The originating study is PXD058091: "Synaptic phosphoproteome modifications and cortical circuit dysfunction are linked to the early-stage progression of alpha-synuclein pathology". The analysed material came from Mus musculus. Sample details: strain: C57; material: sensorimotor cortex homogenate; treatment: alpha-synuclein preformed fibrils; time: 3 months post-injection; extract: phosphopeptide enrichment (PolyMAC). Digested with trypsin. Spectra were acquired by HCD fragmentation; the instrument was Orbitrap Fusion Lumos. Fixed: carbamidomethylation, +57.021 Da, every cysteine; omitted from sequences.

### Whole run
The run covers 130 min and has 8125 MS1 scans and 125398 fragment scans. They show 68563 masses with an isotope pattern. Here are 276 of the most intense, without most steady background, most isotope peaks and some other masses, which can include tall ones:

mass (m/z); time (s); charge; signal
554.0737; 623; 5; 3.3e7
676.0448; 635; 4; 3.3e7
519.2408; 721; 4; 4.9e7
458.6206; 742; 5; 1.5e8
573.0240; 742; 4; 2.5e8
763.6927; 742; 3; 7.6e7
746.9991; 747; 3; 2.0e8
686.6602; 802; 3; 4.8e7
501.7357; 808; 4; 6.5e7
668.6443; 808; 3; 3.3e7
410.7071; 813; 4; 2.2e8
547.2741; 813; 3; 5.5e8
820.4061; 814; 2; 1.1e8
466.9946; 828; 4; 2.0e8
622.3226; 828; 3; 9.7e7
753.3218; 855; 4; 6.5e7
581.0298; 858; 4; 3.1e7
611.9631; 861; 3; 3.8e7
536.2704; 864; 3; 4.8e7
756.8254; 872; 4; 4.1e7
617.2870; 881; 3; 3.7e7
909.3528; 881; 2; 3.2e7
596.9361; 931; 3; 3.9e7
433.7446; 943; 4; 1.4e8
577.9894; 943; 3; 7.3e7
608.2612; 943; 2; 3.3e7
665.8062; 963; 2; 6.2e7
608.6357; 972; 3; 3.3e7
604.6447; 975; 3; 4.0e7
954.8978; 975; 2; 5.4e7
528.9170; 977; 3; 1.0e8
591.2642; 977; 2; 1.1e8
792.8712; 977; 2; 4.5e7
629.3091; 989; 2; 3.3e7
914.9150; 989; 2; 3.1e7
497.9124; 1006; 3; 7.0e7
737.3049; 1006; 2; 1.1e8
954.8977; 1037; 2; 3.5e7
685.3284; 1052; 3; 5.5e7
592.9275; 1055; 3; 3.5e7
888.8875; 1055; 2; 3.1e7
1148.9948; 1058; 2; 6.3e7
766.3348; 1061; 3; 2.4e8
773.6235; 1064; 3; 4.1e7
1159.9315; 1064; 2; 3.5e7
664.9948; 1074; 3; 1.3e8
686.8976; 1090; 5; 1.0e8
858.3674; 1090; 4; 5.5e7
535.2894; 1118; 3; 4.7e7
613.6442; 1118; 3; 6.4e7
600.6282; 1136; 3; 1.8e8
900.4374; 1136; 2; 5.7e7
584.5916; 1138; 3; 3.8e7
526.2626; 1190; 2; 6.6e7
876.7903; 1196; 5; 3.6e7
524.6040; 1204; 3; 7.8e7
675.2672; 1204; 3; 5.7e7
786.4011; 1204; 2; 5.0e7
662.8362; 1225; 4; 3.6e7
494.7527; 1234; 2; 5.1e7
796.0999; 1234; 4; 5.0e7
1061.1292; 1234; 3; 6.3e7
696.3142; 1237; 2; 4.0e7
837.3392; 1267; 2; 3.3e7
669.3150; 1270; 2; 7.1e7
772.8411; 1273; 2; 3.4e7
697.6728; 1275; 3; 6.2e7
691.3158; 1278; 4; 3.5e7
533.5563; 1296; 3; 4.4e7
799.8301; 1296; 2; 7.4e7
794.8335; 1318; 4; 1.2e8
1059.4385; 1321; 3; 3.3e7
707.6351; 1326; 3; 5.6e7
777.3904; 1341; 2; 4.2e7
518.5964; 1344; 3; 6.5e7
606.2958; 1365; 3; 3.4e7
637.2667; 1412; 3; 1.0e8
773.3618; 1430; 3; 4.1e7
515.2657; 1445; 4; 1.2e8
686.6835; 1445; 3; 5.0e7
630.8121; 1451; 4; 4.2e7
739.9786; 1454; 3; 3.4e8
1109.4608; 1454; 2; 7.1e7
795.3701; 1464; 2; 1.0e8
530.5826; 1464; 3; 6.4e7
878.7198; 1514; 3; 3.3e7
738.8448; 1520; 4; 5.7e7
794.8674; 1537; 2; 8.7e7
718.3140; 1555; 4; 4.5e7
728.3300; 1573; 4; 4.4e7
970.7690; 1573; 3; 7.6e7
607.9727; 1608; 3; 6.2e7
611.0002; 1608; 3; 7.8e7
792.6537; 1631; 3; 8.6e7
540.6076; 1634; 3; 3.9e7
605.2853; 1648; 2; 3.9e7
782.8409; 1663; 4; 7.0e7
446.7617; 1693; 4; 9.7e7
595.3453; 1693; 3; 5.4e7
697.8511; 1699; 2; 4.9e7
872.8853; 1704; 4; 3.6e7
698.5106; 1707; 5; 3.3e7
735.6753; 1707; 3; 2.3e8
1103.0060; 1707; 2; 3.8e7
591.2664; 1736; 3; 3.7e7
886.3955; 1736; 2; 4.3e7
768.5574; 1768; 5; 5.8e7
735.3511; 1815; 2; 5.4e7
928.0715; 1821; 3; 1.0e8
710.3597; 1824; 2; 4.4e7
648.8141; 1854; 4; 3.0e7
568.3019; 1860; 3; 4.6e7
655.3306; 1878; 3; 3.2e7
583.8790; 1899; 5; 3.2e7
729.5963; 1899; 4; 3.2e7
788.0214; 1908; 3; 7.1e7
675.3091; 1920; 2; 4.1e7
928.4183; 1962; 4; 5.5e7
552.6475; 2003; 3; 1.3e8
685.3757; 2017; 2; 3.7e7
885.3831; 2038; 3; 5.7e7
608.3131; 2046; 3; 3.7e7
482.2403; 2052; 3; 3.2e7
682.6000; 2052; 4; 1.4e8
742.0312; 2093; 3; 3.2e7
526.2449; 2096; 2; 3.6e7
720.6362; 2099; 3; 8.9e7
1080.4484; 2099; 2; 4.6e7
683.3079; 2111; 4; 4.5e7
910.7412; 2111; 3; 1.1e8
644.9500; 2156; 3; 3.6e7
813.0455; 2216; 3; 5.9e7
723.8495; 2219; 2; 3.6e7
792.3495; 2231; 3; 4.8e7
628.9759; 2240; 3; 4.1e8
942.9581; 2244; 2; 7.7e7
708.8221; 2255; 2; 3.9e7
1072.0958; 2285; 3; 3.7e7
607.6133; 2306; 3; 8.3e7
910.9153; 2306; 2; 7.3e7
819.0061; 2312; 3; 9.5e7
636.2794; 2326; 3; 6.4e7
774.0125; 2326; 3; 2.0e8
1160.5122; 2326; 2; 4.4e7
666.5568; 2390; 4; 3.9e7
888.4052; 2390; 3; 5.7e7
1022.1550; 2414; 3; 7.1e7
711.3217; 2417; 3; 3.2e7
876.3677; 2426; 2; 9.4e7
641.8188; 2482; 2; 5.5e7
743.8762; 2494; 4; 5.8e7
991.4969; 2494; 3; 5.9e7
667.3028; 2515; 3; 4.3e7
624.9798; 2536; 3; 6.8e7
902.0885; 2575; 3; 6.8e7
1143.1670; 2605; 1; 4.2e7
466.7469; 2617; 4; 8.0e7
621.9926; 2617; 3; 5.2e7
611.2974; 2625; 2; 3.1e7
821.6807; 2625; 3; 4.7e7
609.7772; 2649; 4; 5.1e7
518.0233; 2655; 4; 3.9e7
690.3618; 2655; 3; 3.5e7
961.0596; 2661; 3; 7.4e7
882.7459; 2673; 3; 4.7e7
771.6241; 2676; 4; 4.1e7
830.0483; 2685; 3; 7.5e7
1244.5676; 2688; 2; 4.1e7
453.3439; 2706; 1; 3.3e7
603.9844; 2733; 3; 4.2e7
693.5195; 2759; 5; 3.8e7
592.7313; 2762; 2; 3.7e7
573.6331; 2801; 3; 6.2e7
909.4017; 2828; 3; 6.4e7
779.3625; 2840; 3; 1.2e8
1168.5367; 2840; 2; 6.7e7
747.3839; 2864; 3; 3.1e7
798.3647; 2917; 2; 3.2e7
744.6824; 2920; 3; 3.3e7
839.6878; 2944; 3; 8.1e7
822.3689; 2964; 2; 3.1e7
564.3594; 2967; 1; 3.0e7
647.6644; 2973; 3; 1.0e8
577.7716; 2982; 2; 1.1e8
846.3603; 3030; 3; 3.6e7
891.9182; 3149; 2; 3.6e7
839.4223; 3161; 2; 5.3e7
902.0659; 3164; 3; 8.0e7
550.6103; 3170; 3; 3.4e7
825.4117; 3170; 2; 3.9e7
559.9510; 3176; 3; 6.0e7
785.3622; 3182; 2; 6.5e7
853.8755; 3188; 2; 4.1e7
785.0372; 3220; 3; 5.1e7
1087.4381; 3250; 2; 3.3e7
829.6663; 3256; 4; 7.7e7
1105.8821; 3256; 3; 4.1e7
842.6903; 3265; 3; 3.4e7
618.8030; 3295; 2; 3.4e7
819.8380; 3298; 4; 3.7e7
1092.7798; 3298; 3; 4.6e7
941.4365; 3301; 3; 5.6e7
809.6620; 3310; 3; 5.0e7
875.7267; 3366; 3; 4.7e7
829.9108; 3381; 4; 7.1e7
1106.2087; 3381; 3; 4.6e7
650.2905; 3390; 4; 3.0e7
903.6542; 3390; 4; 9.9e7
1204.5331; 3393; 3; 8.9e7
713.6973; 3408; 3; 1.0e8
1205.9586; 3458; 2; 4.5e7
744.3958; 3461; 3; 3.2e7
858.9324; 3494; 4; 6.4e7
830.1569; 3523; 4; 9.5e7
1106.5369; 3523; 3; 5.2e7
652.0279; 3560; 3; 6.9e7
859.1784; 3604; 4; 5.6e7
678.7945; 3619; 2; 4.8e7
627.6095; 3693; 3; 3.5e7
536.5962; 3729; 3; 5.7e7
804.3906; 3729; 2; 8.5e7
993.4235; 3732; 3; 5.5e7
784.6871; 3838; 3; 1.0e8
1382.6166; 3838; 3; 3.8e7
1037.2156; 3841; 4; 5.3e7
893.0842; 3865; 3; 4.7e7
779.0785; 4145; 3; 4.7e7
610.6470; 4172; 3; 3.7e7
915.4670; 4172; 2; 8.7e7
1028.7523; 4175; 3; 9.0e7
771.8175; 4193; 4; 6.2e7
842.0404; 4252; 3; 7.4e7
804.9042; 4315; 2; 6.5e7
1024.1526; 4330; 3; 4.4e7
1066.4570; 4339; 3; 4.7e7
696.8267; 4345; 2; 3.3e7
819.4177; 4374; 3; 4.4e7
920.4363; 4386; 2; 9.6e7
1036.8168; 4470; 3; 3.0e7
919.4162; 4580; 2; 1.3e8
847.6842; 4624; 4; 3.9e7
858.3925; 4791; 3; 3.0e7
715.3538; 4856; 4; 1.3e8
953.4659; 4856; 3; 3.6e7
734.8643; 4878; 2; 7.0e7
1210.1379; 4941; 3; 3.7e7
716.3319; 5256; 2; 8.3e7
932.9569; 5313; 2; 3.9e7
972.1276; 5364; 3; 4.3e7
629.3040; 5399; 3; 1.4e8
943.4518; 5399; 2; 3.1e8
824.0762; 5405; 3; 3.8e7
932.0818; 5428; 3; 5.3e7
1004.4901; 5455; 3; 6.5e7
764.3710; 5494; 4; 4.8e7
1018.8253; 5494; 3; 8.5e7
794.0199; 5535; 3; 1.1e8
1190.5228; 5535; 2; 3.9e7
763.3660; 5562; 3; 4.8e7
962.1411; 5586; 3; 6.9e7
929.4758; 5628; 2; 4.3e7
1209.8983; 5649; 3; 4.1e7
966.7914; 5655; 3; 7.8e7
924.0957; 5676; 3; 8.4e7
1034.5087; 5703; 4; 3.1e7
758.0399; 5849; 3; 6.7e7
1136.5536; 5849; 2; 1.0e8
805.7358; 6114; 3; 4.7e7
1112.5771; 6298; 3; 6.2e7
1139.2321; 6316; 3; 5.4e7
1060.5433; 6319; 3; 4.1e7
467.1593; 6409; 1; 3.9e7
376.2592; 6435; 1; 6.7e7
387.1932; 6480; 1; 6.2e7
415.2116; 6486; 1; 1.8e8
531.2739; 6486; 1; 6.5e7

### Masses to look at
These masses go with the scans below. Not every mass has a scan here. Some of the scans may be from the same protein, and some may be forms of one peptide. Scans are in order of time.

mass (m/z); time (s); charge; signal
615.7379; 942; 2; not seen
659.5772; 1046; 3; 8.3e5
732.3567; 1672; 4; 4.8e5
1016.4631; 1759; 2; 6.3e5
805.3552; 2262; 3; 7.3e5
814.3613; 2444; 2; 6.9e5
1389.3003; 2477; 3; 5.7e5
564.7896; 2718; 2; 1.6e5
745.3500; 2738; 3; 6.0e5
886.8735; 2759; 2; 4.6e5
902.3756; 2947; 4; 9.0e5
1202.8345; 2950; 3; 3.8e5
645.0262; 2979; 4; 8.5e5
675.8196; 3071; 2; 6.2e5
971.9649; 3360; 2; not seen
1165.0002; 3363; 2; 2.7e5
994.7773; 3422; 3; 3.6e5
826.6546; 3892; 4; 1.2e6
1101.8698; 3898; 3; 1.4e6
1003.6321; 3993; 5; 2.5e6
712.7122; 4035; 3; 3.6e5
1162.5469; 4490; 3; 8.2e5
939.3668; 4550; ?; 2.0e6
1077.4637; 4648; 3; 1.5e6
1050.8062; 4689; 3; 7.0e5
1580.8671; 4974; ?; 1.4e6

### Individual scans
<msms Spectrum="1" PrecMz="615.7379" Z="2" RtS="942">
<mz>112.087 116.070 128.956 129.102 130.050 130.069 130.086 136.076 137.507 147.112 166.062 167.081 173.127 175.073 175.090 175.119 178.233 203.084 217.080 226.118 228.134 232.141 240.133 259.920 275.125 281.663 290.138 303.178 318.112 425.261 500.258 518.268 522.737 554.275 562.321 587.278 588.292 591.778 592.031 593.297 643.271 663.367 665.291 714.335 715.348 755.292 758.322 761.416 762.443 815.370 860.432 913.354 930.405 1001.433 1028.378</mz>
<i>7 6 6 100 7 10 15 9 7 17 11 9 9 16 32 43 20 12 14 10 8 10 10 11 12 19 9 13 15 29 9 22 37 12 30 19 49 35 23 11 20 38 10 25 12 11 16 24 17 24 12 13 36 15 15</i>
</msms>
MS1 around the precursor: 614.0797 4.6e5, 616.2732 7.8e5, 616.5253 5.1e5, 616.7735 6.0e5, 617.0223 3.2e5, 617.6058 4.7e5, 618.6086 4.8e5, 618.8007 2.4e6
Match: MADTGS(ph)PGMQR
Posterior probability: 99%
Competing matches: none close
From: Kinesin-like protein KIF1B (Kif1b, Q60575)
Ions assigned:
immonium R-NH3	112.087
a2	175.090
y1	175.119
b2	203.084
y2	303.178
b3	318.112
y5	588.292
y7-H3PO4	714.335
y6	755.292
y8	913.354
y9-H3PO4	930.405
y9	1028.378

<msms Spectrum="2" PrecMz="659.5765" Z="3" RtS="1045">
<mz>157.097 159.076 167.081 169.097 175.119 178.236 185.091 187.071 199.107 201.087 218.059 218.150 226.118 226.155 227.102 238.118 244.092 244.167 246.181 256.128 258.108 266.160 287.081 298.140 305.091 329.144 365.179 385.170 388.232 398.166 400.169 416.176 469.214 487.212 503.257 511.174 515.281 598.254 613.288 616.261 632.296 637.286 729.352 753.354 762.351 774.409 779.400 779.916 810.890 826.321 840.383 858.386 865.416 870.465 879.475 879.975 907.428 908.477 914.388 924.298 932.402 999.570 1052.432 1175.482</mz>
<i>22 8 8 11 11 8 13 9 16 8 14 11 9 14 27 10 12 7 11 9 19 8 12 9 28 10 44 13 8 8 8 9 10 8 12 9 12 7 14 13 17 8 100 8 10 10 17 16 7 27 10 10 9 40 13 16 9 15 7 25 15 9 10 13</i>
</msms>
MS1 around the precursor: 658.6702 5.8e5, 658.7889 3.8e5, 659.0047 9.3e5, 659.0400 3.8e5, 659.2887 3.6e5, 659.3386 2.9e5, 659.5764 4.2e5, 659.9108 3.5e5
Match: KAEDS(ph)DS(ph)EPEPEDNVR
Posterior probability: 90%
Competing matches: none close
From: 5'-3' exoribonuclease 2 (Xrn2, Q9DBR1)
Ions assigned:
y1	175.119
internal DNV	329.144
y6^2+	365.179
y3	388.232
y4	503.257
b9-H3PO4^2+	511.174
y5	632.296
y6	729.352
y7-H2O	840.383
y7	858.386
b8-H3PO4	924.298

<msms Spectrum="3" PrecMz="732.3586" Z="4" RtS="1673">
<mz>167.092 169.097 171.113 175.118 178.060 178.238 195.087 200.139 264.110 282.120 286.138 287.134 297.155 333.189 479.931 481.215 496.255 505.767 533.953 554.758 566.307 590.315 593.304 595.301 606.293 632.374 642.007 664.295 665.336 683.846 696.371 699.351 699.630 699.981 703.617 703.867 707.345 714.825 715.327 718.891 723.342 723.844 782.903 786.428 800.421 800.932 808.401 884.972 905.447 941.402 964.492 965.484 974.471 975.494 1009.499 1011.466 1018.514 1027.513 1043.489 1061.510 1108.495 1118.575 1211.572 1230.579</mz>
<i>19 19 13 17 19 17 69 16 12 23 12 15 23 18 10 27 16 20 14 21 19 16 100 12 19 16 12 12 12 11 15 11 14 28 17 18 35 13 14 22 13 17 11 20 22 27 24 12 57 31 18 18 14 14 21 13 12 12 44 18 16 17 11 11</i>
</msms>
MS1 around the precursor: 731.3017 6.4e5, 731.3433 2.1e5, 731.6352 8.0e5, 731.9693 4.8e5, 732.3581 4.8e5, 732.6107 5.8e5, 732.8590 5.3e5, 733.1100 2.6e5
Match: GHSAQIAKPVRPGHYPASS(ph)PTNPYGTR
Posterior probability: 90%
Competing matches: GHSAQIAKPVRPGHYPAS(ph)SPTNPYGTR (prob. 5%)
Localization is not certain.
From: Kinesin heavy chain isoform 5A (Kif5a, P33175)
Ions assigned for the leading candidate:
a2	167.092
internal PA	169.097
y1	175.118
b2	195.087
internal AK	200.139
b3-H2O	264.110
b3	282.120
internal SAQ	287.134
y5^2+	297.155
y3	333.189
b5	481.215
y4	496.255
b15^3+	533.953
b16^3+	566.307
y5	593.304
y12^2+	664.295
b7	665.336
y6	707.345
b14^2+	718.891
b15^2+	800.421
y7	808.401
y8	905.447
y9-H3PO4	974.471
y19-H3PO4^2+	1018.514
y10-H3PO4	1061.510
b22-H3PO4^2+	1118.575

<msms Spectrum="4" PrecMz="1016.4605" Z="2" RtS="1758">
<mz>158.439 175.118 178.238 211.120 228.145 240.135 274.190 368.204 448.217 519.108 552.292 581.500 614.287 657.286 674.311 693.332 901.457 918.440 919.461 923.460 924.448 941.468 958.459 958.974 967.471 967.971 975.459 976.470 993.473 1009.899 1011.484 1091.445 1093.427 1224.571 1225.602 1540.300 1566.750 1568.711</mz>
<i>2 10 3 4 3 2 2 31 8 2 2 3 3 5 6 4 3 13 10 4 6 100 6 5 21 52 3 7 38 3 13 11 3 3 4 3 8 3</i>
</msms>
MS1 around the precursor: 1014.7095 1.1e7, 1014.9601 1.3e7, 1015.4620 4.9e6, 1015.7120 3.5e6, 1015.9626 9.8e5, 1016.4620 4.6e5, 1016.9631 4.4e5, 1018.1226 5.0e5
Match: ARAS(ph)PSASPADPGLPEGSER
Posterior probability: 85%
Competing matches: something else (prob. 15%)
From: Regulator of G-protein signaling 20 (Rgs20, Q9QZB1)
Ions assigned:
y1	175.118
b2-NH3	211.120
b2	228.145
b4-H3PO4	368.204
y4	448.217
b6-H3PO4	552.292
y6-NH3	657.286
y6	674.311
y9-H2O	923.460
y9-NH3	924.448
y9	941.468
prec-H3PO4^2+	967.471
b11-H3PO4	993.473
b11	1091.445
y12	1224.571
y16	1566.750

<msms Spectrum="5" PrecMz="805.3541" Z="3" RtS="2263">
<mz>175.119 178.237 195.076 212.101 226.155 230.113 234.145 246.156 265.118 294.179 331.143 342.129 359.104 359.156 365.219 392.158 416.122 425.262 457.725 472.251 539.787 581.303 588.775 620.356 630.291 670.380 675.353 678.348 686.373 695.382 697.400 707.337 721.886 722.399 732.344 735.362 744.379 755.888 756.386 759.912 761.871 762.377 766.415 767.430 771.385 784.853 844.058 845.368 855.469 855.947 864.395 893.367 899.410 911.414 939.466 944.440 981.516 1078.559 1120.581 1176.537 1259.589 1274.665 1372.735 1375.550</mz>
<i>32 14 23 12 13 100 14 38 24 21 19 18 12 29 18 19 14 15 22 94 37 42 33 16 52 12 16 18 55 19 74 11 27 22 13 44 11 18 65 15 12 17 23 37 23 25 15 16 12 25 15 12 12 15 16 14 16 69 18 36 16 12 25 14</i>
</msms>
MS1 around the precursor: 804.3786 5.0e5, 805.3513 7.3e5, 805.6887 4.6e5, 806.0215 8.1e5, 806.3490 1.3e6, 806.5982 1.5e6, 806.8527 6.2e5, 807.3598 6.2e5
Match: TQESCGIAPLT(ph)PSQS(ph)PKPEAR
Posterior probability: 99%
Competing matches: none close
From: Heat shock 70 kDa protein 12B (Hspa12b, Q9CZJ2)
Ions assigned:
y1	175.119
b2-H2O	212.101
internal PK	226.155
b2	230.113
y2	246.156
internal CGI	331.143
b3-NH3	342.129
b3	359.156
internal PLT(ph)	392.158
y4	472.251
y10-H3PO4^2+	539.787
y10^2+	588.775
y11-H3PO4^2+	630.291
y6	697.400
y13-H3PO4^2+	735.362
y7-H3PO4	766.415
y7	864.395
y9-H3PO4	981.516
y10-H3PO4	1078.559
y10	1176.537

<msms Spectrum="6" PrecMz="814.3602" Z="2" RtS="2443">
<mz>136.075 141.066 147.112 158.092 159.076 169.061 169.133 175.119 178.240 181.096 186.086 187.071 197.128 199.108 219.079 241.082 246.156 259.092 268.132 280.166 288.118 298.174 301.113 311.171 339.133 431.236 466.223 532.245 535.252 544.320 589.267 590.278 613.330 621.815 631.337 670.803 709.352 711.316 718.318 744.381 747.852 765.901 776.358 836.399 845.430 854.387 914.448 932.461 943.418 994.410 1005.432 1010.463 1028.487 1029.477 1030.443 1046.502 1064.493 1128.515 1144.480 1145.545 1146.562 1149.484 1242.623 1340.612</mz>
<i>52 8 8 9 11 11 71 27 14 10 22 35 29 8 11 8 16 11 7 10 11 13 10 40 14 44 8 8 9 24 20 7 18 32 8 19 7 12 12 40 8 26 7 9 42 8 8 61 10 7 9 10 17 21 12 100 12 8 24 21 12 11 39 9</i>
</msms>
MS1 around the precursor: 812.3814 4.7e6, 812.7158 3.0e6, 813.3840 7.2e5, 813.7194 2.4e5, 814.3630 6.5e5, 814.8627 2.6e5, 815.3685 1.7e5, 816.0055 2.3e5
Match: GETPVNSTMS(ph)IGQAR
Posterior probability: 99%
Competing matches: none close
From: Guanine nucleotide-binding protein G(I)/G(S)/G(O) subunit gamma-3 (Gng3, P63216)
Ions assigned:
y1-NH3	158.092
a2	159.076
b2-H2O	169.061
internal PV-CO	169.133
y1	175.119
internal TP-H2O	181.096
internal GQ	186.086
b2	187.071
internal PV	197.128
internal TP	199.108
y2	246.156
internal TPV-H2O	280.166
b3	288.118
internal TPV	298.174
internal PVN	311.171
y4	431.236
b5-H2O	466.223
y5	544.320
y12-H3PO4^2+	621.815
y12^2+	670.803
y6	711.316
y7-H3PO4	744.381
y8-H3PO4	845.430
y9-H3PO4	932.461
y8	943.418
y9	1030.443
y10-H3PO4	1046.502
y10	1144.480
y12-H3PO4	1242.623
y12	1340.612

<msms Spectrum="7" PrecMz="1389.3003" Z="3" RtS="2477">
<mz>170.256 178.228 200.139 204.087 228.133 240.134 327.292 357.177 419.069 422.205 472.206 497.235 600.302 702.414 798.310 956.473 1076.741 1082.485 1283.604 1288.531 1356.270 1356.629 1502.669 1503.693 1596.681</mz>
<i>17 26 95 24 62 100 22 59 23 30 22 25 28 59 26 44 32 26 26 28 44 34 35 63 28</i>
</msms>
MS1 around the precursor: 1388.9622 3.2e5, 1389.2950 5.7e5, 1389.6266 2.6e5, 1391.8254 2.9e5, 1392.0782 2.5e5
Match: NIEKPTGTDPAGRDSPIQSCQDLT(ph)PVSHSQSETQMGSK selected as M+2
Posterior probability: 25%
Competing matches: NIEKPTGTDPAGRDS(ph)PIQSCQDLTPVSHSQSETQMGSK selected as M+2 (prob. 25%); NIEKPTGTDPAGRDSPIQS(ph)CQDLTPVSHSQSETQMGSK selected as M+2 (prob. 5%); something else (prob. 45%)
Localization is not certain.
From: Netrin receptor DCC (Dcc, P70211), if the peptide is right
Ions assigned for the leading candidate:
a2	200.139
b2	228.133
b3	357.177
y4	422.205
internal PTGTD	472.206
b9	956.473
y10	1082.485
y14	1502.669

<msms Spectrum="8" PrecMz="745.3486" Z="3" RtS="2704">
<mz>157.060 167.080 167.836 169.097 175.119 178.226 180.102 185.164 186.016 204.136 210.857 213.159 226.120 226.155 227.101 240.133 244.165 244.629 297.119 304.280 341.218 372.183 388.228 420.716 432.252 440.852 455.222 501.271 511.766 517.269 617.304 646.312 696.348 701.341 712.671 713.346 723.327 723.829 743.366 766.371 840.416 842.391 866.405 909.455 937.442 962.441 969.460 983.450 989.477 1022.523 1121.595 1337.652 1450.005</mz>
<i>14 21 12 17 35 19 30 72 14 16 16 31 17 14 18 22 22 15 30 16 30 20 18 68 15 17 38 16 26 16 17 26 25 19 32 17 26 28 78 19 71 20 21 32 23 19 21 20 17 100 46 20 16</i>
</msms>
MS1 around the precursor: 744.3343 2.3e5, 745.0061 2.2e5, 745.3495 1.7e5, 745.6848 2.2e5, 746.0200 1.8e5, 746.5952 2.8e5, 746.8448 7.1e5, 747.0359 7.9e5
Match: IVEGQGQSSEVIS(ph)PPEEVNR
Posterior probability: 99%
Competing matches: none close
From: Kinesin-like protein KIF1B (Kif1b, Q60575)
Ions assigned:
y1	175.119
a2	185.164
b2	213.159
internal PE	227.101
y6^2+	372.183
y3	388.228
y7^2+	420.716
y8-H3PO4^2+	455.222
y9-H3PO4^2+	511.766
y4	517.269
y5	646.312
y6	743.366
y7	840.416
y18-H3PO4^2+	962.441
y9-H3PO4	1022.523
y10-H3PO4	1121.595
y12-H3PO4	1337.652

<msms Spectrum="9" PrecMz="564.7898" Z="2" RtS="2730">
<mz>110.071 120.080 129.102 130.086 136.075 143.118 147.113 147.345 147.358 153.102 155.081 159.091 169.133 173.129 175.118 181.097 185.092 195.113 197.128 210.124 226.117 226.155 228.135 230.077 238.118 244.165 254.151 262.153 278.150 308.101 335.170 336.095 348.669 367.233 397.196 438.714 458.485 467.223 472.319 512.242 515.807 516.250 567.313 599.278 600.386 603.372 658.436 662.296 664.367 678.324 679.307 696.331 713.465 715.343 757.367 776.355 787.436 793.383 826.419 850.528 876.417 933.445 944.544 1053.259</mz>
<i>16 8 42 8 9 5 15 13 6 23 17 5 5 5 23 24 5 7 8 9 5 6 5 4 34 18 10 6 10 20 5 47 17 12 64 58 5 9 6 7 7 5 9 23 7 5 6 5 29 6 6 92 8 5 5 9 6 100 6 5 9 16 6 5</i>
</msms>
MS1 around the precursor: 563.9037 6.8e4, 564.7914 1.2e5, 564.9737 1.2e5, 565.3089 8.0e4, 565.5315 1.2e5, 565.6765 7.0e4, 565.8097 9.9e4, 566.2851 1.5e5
Match: not identified

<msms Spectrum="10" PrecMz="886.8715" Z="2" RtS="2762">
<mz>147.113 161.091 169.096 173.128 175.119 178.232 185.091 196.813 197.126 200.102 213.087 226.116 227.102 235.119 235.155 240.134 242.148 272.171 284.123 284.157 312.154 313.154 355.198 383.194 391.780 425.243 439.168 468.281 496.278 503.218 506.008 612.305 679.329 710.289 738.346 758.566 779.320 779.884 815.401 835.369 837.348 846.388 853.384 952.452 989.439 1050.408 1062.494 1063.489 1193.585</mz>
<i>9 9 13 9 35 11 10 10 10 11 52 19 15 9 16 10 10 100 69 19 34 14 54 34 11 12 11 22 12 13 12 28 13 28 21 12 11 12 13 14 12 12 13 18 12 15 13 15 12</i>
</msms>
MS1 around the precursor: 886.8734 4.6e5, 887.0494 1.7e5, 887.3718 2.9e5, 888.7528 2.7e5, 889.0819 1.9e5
Match: APDVLQVDGS(ph)PSSS(ph)PR selected as M+1
Posterior probability: 95%
Competing matches: none close
From: Cut-like homeobox 1 (Cux1, H3BLJ7)
Ions assigned:
b2	169.096
y1	175.119
y2	272.171
b3	284.123
internal PDV	312.154
a4	355.198
b4	383.194
y3	439.168
a5	468.281
b5	496.278
y6-H3PO4	612.305
y6	710.289
y7-H3PO4	779.320
y10-H3PO4	1050.408

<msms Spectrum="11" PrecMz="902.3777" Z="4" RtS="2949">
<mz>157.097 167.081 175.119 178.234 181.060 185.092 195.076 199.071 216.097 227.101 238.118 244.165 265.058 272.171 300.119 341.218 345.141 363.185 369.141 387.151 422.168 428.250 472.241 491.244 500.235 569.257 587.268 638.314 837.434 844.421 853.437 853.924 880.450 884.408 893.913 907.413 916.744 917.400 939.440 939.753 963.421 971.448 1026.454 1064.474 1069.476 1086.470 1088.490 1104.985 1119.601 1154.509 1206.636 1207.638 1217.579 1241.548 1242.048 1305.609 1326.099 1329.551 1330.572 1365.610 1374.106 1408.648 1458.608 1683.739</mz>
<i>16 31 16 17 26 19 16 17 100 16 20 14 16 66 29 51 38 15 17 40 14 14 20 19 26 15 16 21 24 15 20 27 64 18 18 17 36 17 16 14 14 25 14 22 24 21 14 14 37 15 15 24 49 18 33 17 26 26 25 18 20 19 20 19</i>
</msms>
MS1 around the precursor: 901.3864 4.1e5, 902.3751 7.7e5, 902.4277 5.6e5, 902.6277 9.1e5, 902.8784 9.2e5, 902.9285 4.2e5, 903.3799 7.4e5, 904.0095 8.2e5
Match: SQETSCPS(ph)PASSVASHETPKEGADDFGEFQSEK
Posterior probability: 70%
Competing matches: SQETS(ph)CPSPASSVASHETPKEGADDFGEFQSEK (prob. 20%); SQET(ph)SCPSPASSVASHETPKEGADDFGEFQSEK (prob. 5%)
Localization is not certain.
From: Synergin gamma (Synrg, Q5SV85)
Ions assigned for the leading candidate:
b2-NH3	199.071
b2	216.097
b3	345.141
y3	363.185
y4	491.244
y5	638.314
y26^3+	939.753
y8	971.448
y19^2+	1069.476
y9	1086.470
y20^2+	1104.985
y21^2+	1154.509
y23^2+	1241.548
y23^2+ isotope	1242.048
y12	1329.551
y27-H3PO4^2+	1408.648
y13	1458.608
y15	1683.739

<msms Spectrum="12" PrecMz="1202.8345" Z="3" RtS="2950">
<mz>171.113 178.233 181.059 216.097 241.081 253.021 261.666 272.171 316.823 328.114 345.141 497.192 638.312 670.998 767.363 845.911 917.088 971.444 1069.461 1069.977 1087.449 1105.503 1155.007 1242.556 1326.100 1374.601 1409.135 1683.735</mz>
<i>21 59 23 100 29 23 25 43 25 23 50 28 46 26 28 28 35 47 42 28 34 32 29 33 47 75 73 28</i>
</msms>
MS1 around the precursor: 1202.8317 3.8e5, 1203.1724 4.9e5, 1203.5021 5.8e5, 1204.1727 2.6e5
Match: SQETSCPS(ph)PASSVASHETPKEGADDFGEFQSEK
Posterior probability: 30%
Competing matches: SQETSCPSPASS(ph)VASHETPKEGADDFGEFQSEK (prob. 5%); SQETS(ph)CPSPASSVASHETPKEGADDFGEFQSEK (prob. 5%); SQETSCPSPAS(ph)SVASHETPKEGADDFGEFQSEK (prob. 5%); something else (prob. 55%)
Localization is not certain.
From: Synergin gamma (Synrg, Q5SV85), if the peptide is right
Ions assigned for the leading candidate:
b2	216.097
b3-NH3	328.114
b3	345.141
y5	638.312
y6	767.363
y8	971.444
y19^2+	1069.461
y15	1683.735

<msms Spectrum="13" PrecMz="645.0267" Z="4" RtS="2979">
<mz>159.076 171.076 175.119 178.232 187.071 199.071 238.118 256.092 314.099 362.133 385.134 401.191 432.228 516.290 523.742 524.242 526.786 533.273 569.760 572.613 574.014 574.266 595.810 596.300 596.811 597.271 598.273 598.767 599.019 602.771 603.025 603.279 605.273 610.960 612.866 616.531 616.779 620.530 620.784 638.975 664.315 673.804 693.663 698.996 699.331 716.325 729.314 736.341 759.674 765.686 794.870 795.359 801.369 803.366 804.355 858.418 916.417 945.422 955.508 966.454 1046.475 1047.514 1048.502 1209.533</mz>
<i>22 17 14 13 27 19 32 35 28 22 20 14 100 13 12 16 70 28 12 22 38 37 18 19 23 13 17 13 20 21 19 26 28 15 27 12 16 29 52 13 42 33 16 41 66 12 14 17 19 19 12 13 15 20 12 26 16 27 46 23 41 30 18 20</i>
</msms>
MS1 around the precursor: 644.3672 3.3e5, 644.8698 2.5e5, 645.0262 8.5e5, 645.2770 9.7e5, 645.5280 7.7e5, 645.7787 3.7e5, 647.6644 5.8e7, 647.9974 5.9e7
Match: ADS(ph)EYTDKLQHYTSGHMTPGMK
Posterior probability: 65%
Competing matches: ADSEY(ph)TDKLQHYTSGHMTPGMK (prob. 30%)
Localization is not certain.
From: Ephrin type-B receptor 2 (Ephb2, P54763)
Ions assigned for the leading candidate:
a2	159.076
b2	187.071
b3-H3PO4	256.092
b4-H3PO4	385.134
y7^2+	401.191
y4	432.228
y10^2+	523.742
y5	533.273
y15^3+	572.613
y11^2+	605.273
y16^3+	610.960
prec-H3PO4^4+	620.530
prec-H3PO4^4+ isotope	620.784
y6	664.315
y12^2+	673.804
y18^3+	698.996
y18^3+ isotope	699.331
y13-NH3^2+	729.314
y7	801.369
y15^2+	858.418
y9	945.422
y17^2+	966.454
y10	1046.475
y11	1209.533

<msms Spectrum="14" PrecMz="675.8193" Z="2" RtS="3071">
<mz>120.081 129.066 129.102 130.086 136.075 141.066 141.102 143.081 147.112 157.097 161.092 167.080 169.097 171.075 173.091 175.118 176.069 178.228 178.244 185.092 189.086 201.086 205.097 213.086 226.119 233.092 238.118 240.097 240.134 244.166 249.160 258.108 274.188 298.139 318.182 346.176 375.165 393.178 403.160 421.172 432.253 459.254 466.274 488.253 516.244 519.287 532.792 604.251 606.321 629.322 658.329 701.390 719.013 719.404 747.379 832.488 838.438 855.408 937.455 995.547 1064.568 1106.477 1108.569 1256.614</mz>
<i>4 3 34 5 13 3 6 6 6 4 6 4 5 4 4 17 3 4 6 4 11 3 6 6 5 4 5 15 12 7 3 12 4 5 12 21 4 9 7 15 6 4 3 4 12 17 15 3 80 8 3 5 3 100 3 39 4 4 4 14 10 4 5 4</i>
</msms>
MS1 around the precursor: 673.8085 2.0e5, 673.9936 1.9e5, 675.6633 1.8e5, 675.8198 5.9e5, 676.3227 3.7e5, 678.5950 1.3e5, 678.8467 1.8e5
Match: STS(ph)YLLSSSAVR
Posterior probability: 98%
Competing matches: none close
From: Neuromedin-B receptor (Nmbr, O54799)
Ions assigned:
immonium Y	136.075
a2	161.092
b2-H2O	171.075
y1	175.118
b2	189.086
b3-H3PO4	258.108
y2	274.188
b4-H3PO4	421.172
y4	432.253
y5	519.287
y10-H3PO4^2+	532.792
y6	606.321
y7-H2O	701.390
y7	719.404
y8	832.488
y9	995.547
y10-H3PO4	1064.568

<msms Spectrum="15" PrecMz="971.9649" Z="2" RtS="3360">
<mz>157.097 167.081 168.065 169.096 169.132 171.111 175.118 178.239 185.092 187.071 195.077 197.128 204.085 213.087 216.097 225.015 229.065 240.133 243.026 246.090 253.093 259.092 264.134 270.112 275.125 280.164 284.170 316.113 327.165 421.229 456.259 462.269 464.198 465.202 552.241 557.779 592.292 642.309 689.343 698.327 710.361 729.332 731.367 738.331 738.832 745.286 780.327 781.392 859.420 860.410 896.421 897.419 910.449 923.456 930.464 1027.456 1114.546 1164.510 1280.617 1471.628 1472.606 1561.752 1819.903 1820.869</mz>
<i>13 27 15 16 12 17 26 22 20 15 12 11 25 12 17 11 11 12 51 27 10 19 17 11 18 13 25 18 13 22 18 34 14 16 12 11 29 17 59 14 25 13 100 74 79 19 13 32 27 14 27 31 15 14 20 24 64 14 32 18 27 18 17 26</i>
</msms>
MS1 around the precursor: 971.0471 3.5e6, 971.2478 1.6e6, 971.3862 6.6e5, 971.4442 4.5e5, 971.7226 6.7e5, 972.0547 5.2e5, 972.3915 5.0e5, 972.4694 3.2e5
Match: VALPSPPS(ph)PSAQPGDSSLR
Posterior probability: 99%
Competing matches: none close
From: VPS10 domain-containing receptor SorCS1 (Sorcs1, Q9JLC4)
Ions assigned:
b2	171.111
y1	175.118
y4	462.269
y11^2+	557.779
y12-H3PO4^2+	592.292
y14-H3PO4^2+	689.343
y14-H2O^2+	729.332
y7	731.367
y14^2+	738.331
y14^2+ isotope	738.832
y16-H3PO4^2+	781.392
y8	859.420
y9	930.464
y11	1114.546
y13-H3PO4	1280.617
y16-H3PO4	1561.752

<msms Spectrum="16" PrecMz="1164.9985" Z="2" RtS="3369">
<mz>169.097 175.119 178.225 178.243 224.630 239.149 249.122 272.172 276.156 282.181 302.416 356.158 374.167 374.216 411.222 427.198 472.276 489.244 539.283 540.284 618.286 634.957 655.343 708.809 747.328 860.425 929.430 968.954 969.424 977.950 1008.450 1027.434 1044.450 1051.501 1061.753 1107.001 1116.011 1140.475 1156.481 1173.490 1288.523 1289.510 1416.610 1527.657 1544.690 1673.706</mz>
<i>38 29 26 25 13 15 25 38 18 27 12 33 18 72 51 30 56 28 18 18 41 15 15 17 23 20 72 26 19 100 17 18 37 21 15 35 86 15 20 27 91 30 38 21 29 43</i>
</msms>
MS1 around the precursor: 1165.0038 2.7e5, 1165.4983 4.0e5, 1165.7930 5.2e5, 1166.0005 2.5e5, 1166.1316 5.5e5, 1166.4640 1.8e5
Match: EFPALEQKDEDS(ph)LEEDAQR
Posterior probability: 99%
Competing matches: none close
From: NAC-alpha domain-containing protein 1 (Nacad, Q5SWP3)
Ions assigned:
internal PA	169.097
y1	175.119
a2	249.122
internal PAL	282.181
b3-H2O	356.158
y3	374.216
internal PALE	411.222
b4-H2O	427.198
y4	489.244
internal PALEQ	539.283
b5-H2O	540.284
y5	618.286
y6	747.328
y8-H3PO4	929.430
y17-H3PO4^2+	977.950
prec-H3PO4^2+	1116.011
prec-NH3^2+	1156.481
y11-H3PO4	1288.523
y13-H3PO4	1544.690

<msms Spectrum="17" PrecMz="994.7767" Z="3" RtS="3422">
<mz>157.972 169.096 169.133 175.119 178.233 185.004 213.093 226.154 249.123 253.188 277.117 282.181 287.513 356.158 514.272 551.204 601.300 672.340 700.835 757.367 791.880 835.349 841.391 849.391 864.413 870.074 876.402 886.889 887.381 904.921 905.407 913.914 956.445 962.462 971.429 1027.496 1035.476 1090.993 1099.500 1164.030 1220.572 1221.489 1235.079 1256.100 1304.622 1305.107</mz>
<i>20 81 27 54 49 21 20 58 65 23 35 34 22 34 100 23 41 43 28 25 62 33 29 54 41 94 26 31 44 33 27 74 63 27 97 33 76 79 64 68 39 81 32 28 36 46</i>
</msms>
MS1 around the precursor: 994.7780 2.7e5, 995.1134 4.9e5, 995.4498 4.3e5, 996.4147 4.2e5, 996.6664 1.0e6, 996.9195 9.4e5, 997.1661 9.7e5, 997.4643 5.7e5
Match: EFPALEQKDEDS(ph)LEEDAQRAPGSGQR
Posterior probability: 99%
Competing matches: none close
From: NAC-alpha domain-containing protein 1 (Nacad, Q5SWP3)
Ions assigned:
internal PA	169.096
y1	175.119
a2	249.123
b2	277.117
internal PAL	282.181
b3-H2O	356.158
y10^2+	514.272
y6	601.300
y7	672.340
y14^2+	757.367
y15-H3PO4^2+	791.880
y16-H3PO4^2+	849.391
y17-H3PO4^2+	913.914
y18-H3PO4^2+	971.429
y19-H3PO4^2+	1035.476
y20-H3PO4^2+	1099.500
y21-H3PO4^2+	1164.030
y22-H3PO4^2+	1220.572
y24-H3PO4^2+	1304.622

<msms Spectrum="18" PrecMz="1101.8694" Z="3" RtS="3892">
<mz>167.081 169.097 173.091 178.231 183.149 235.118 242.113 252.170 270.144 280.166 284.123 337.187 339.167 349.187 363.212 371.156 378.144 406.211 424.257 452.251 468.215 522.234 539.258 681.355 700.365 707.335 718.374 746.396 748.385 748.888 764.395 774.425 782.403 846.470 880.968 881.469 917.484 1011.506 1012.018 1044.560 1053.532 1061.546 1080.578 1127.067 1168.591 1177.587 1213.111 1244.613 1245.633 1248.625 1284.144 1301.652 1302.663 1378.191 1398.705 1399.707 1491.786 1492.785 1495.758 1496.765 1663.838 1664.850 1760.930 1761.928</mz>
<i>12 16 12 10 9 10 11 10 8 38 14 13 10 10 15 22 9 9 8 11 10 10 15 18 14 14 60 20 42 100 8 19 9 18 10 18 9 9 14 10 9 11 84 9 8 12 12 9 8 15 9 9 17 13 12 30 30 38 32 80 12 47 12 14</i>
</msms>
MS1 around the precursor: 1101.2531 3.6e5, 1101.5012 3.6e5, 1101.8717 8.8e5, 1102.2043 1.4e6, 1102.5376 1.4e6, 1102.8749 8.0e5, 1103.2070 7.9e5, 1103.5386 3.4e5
Match: TAS(ph)PLSTAAATMVSSSPATPSNIPHKPSQSTAK
Posterior probability: 55%
Competing matches: TASPLS(ph)TAAATMVSSSPATPSNIPHKPSQSTAK (prob. 10%); TASPLST(ph)AAATMVSSSPATPSNIPHKPSQSTAK (prob. 10%); something else (prob. 25%)
Localization is not certain.
From: CAP-Gly domain-containing linker protein 1 (Clip1, Q922J3), if the peptide is right
Ions assigned for the leading candidate:
b2	173.091
b3-H3PO4	242.113
internal PAT	270.144
b4-H3PO4	339.167
internal PHK	363.212
internal S(ph)PL	378.144
b5-H3PO4	452.251
y7-H2O	700.365
y7	718.374
y14^2+	746.396
b9-H3PO4	782.403
y8	846.470
y17^2+	880.968
y17^2+ isotope	881.469
y20^2+	1011.506
y10	1080.578
y23-NH3^2+	1168.591
b26-H3PO4^2+	1244.613
y14	1491.786
y14 isotope	1492.785
y17	1760.930
y17 isotope	1761.928

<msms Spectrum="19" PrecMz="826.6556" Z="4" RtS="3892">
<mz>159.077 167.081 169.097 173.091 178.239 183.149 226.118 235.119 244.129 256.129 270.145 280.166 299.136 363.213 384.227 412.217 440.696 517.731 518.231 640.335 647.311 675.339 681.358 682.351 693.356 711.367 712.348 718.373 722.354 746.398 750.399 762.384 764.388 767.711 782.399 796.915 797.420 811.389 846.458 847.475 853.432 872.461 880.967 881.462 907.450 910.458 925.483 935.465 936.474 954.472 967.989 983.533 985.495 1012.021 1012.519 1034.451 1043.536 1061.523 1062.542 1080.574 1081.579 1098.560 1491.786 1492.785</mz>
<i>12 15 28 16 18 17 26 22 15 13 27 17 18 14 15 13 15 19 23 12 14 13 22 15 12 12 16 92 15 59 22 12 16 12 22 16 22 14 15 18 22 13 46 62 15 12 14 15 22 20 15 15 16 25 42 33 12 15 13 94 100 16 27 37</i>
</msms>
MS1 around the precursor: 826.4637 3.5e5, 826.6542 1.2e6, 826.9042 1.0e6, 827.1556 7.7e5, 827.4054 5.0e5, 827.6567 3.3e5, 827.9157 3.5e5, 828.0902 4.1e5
Match: TAS(ph)PLSTAAATMVSSSPATPSNIPHKPSQSTAK
Posterior probability: 55%
Competing matches: TASPLS(ph)TAAATMVSSSPATPSNIPHKPSQSTAK (prob. 20%); TASPLST(ph)AAATMVSSSPATPSNIPHKPSQSTAK (prob. 5%); something else (prob. 20%)
Localization is not certain.
From: CAP-Gly domain-containing linker protein 1 (Clip1, Q922J3), if the peptide is right
Ions assigned for the leading candidate:
b2	173.091
internal TAA-H2O	226.118
internal TAA	244.129
internal SPA	256.129
internal PAT	270.145
internal PSN	299.136
internal PHK	363.213
internal PSNI	412.217
b7-H3PO4	640.335
b8-H3PO4	711.367
y7	718.373
y14^2+	746.398
b9-H3PO4	782.399
y15^2+	796.915
y15^2+ isotope	797.420
y8	846.458
b10-H3PO4	853.432
y17-NH3^2+	872.461
y17^2+	880.967
y17^2+ isotope	881.462
b11-H3PO4	954.472
y19^2+	967.989
y9	983.533
b11-H2O	1034.451
y10	1080.574
y10 isotope	1081.579
y14	1491.786
y14 isotope	1492.785

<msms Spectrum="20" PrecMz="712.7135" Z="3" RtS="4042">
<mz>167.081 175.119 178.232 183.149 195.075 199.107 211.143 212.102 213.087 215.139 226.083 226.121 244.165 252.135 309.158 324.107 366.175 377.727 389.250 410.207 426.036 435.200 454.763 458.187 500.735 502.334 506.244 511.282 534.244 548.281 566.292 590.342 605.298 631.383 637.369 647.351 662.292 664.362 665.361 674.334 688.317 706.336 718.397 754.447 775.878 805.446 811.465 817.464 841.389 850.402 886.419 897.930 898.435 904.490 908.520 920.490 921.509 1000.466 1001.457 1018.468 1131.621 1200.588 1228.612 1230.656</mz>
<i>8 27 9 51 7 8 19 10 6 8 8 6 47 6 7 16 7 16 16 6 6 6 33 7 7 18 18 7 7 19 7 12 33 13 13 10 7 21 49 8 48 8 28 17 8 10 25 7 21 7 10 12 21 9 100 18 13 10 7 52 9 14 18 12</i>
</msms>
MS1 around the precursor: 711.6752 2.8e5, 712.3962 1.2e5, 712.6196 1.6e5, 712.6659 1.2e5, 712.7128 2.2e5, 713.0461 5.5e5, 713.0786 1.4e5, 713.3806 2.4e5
Match: RS(ph)PLATPTGGPLPGPGGSLVPK
Posterior probability: 90%
Competing matches: none close
From: Adenomatous polyposis coli protein 2 (Apc2, Q9Z1K7)
Ions assigned:
internal PL-CO	183.149
internal TP	199.107
internal PL	211.143
internal GGP	212.102
y2	244.165
internal PGP	252.135
internal PGPG	309.158
b2	324.107
internal PGPGG	366.175
y8^2+	377.727
internal PTGGP	410.207
y10^2+	454.763
b10-H2O^2+	500.735
b4	534.244
b6-H2O	688.317
b6	706.336
y8	754.447
y9	811.465
b8-H2O	886.419
y10	908.520
b10-H3PO4	920.490
b10-H2O	1000.466
b10-NH3	1001.457
b10	1018.468
b12	1228.612

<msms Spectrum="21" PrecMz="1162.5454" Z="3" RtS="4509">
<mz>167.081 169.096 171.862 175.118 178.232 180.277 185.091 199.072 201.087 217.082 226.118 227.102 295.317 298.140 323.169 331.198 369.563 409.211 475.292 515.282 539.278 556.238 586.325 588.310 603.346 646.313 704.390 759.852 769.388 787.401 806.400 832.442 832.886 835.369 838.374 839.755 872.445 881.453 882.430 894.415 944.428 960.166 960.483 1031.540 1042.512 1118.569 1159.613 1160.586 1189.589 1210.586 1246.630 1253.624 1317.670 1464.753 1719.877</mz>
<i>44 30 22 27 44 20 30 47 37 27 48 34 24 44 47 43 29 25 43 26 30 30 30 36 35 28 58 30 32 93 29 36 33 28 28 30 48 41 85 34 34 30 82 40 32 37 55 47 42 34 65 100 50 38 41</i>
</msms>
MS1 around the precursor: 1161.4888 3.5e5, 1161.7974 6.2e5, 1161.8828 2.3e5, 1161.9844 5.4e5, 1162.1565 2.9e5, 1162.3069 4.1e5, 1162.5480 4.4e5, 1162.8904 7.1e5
Match: TADSVS(ph)PLEPPTKDTFPSAFASGAAQQTQTQVK
Posterior probability: 70%
Competing matches: TADS(ph)VSPLEPPTKDTFPSAFASGAAQQTQTQVK (prob. 15%); something else (prob. 15%)
Localization is not certain.
From: Synergin gamma (Synrg, Q5SV85)
Ions assigned for the leading candidate:
y4	475.292
internal PPTKD	539.278
y5-NH3	586.325
y5	603.346
y6	704.390
b14^2+	759.852
y7	832.442
b9-H3PO4	882.430
y9	1031.540
y11	1159.613
y12	1246.630
y24^2+	1253.624
y13	1317.670
y14	1464.753
y17	1719.877

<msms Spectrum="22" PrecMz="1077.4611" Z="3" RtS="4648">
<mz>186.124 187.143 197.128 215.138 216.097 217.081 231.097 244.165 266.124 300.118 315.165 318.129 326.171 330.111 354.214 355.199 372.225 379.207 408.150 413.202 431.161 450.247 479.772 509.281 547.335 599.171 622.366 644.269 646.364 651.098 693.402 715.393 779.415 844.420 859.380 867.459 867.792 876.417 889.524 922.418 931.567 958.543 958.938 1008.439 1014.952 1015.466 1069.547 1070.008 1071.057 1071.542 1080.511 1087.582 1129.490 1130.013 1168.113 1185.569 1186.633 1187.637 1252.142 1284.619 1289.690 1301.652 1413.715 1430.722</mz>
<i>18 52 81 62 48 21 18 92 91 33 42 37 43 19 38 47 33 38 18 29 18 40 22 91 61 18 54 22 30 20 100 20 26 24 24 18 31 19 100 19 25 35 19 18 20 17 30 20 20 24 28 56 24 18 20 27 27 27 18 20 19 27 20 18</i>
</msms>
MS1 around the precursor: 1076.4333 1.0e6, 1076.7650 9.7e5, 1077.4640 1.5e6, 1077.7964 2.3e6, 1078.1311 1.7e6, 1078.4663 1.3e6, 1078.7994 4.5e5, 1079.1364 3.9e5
Match: LTESMTNVLEGDS(ph)MDQDVES(ph)PVAIHQPK
Posterior probability: 90%
Competing matches: none close
From: G protein-activated inward rectifier potassium channel 2 (Kcnj6, Q0VB45)
Ions assigned:
a2	187.143
b2-H2O	197.128
b2	215.138
internal TN	216.097
internal ES	217.081
internal TE	231.097
y2	244.165
internal HQ	266.124
internal TES-H2O	300.118
internal TNV	315.165
internal TES	318.129
b3-H2O	326.171
y3-H2O	354.214
y3-NH3	355.199
y3	372.225
internal IHQ	379.207
b4-H2O	413.202
internal AIHQ	450.247
y9-H3PO4^2+	479.772
y4	509.281
y5	622.366
internal PVAIHQ	646.364
y6	693.402
b8-NH3	859.380
b8	876.417
y8	889.524
y9-H3PO4	958.543
y10-H3PO4	1087.582
y10	1185.569

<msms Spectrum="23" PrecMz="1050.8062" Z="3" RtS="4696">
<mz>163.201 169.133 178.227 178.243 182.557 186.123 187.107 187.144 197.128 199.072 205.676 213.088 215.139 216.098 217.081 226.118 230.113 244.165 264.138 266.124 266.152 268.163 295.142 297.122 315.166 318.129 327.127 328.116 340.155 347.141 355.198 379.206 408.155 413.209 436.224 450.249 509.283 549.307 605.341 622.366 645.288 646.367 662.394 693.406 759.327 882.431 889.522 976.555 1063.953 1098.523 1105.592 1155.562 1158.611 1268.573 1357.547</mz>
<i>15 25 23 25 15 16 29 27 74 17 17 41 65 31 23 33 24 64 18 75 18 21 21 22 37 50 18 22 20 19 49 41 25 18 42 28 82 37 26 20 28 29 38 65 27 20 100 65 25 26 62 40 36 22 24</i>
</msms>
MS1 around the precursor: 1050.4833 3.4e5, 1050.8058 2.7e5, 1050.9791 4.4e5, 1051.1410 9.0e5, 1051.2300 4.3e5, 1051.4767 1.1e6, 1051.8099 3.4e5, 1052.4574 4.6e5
Match: LTES(ph)MTNVLEGDSMDQDVESPVAIHQPK
Posterior probability: 35%
Competing matches: LTESMTNVLEGDS(ph)MDQDVESPVAIHQPK (prob. 30%); LTESMT(ph)NVLEGDSMDQDVESPVAIHQPK (prob. 15%); something else (prob. 20%)
Localization is not certain.
From: G protein-activated inward rectifier potassium channel 2 (Kcnj6, Q0VB45)
Ions assigned for the leading candidate:
a2	187.144
b2-H2O	197.128
internal ES-H2O	199.072
b2	215.139
internal TN	216.098
internal ES	217.081
internal QP	226.118
y2	244.165
internal HQ	266.124
internal PVA	268.163
internal TNV	315.166
y3-NH3	355.198
internal IHQ	379.206
y4	509.283
y5-NH3	605.341
y5	622.366
b6-H3PO4	645.288
internal PVAIHQ	646.367
y6	693.406
b7-H3PO4	759.327
y8	889.522
y9	976.555
y10	1105.592

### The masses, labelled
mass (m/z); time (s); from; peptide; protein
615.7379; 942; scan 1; MADTGS(ph)PGMQR; Kif1b
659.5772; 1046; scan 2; KAEDS(ph)DS(ph)EPEPEDNVR; Xrn2
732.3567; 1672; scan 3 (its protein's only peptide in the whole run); GHSAQIAKPVRPGHYPASS(ph)PTNPYGTR (site uncertain); Kif5a (rests on one peptide)
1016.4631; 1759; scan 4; ARAS(ph)PSASPADPGLPEGSER; Rgs20
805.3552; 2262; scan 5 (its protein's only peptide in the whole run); TQESCGIAPLT(ph)PSQS(ph)PKPEAR; Hspa12b (rests on one peptide)
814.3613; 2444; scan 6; GETPVNSTMS(ph)IGQAR; Gng3
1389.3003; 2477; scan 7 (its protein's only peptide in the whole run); NIEKPTGTDPAGRDSPIQSCQDLT(ph)PVSHSQSETQMGSK selected as M+2 (only a guess); Dcc, if the peptide is right (rests on one peptide)
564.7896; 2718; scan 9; unknown; -
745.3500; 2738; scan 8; IVEGQGQSSEVIS(ph)PPEEVNR; Kif1b
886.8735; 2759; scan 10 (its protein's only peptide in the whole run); APDVLQVDGS(ph)PSSS(ph)PR selected as M+1; Cux1 (rests on one peptide)
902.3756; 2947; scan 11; SQETSCPS(ph)PASSVASHETPKEGADDFGEFQSEK (site uncertain); Synrg
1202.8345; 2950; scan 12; SQETSCPS(ph)PASSVASHETPKEGADDFGEFQSEK (only a guess); Synrg, if the peptide is right
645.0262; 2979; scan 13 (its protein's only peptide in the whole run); ADS(ph)EYTDKLQHYTSGHMTPGMK (site uncertain); Ephb2 (rests on one peptide)
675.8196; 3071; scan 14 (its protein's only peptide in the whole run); STS(ph)YLLSSSAVR; Nmbr (rests on one peptide)
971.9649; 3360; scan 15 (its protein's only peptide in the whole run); VALPSPPS(ph)PSAQPGDSSLR; Sorcs1 (rests on one peptide)
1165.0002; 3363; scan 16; EFPALEQKDEDS(ph)LEEDAQR; Nacad
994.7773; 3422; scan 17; EFPALEQKDEDS(ph)LEEDAQRAPGSGQR; Nacad
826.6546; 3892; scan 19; TAS(ph)PLSTAAATMVSSSPATPSNIPHKPSQSTAK (uncertain); Clip1, if the peptide is right
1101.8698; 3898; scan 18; TAS(ph)PLSTAAATMVSSSPATPSNIPHKPSQSTAK (uncertain); Clip1, if the peptide is right
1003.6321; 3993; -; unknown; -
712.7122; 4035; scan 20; RS(ph)PLATPTGGPLPGPGGSLVPK; Apc2
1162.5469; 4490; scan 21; TADSVS(ph)PLEPPTKDTFPSAFASGAAQQTQTQVK (site uncertain); Synrg
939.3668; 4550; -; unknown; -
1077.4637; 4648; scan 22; LTESMTNVLEGDS(ph)MDQDVES(ph)PVAIHQPK; Kcnj6
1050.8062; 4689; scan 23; LTES(ph)MTNVLEGDSMDQDVESPVAIHQPK (site uncertain); Kcnj6
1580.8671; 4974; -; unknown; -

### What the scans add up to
- Scans 1 and 8: 2 peptides of Kinesin-like protein KIF1B (Kif1b, Q60575). These scans cover residues 1063-1082 and 1449-1459 of its 1816 residues.
- Scans 11 and 21: 2 peptides of Synergin gamma (Synrg, Q5SV85). These scans cover residues 571-603 and 991-1023 of its 1306 residues. Scan 12 may belong here too.
- Scans 16 and 17: 2 peptides of NAC-alpha domain-containing protein 1 (Nacad, Q5SWP3). These scans cover residues 1257-1282 of its 1504 residues.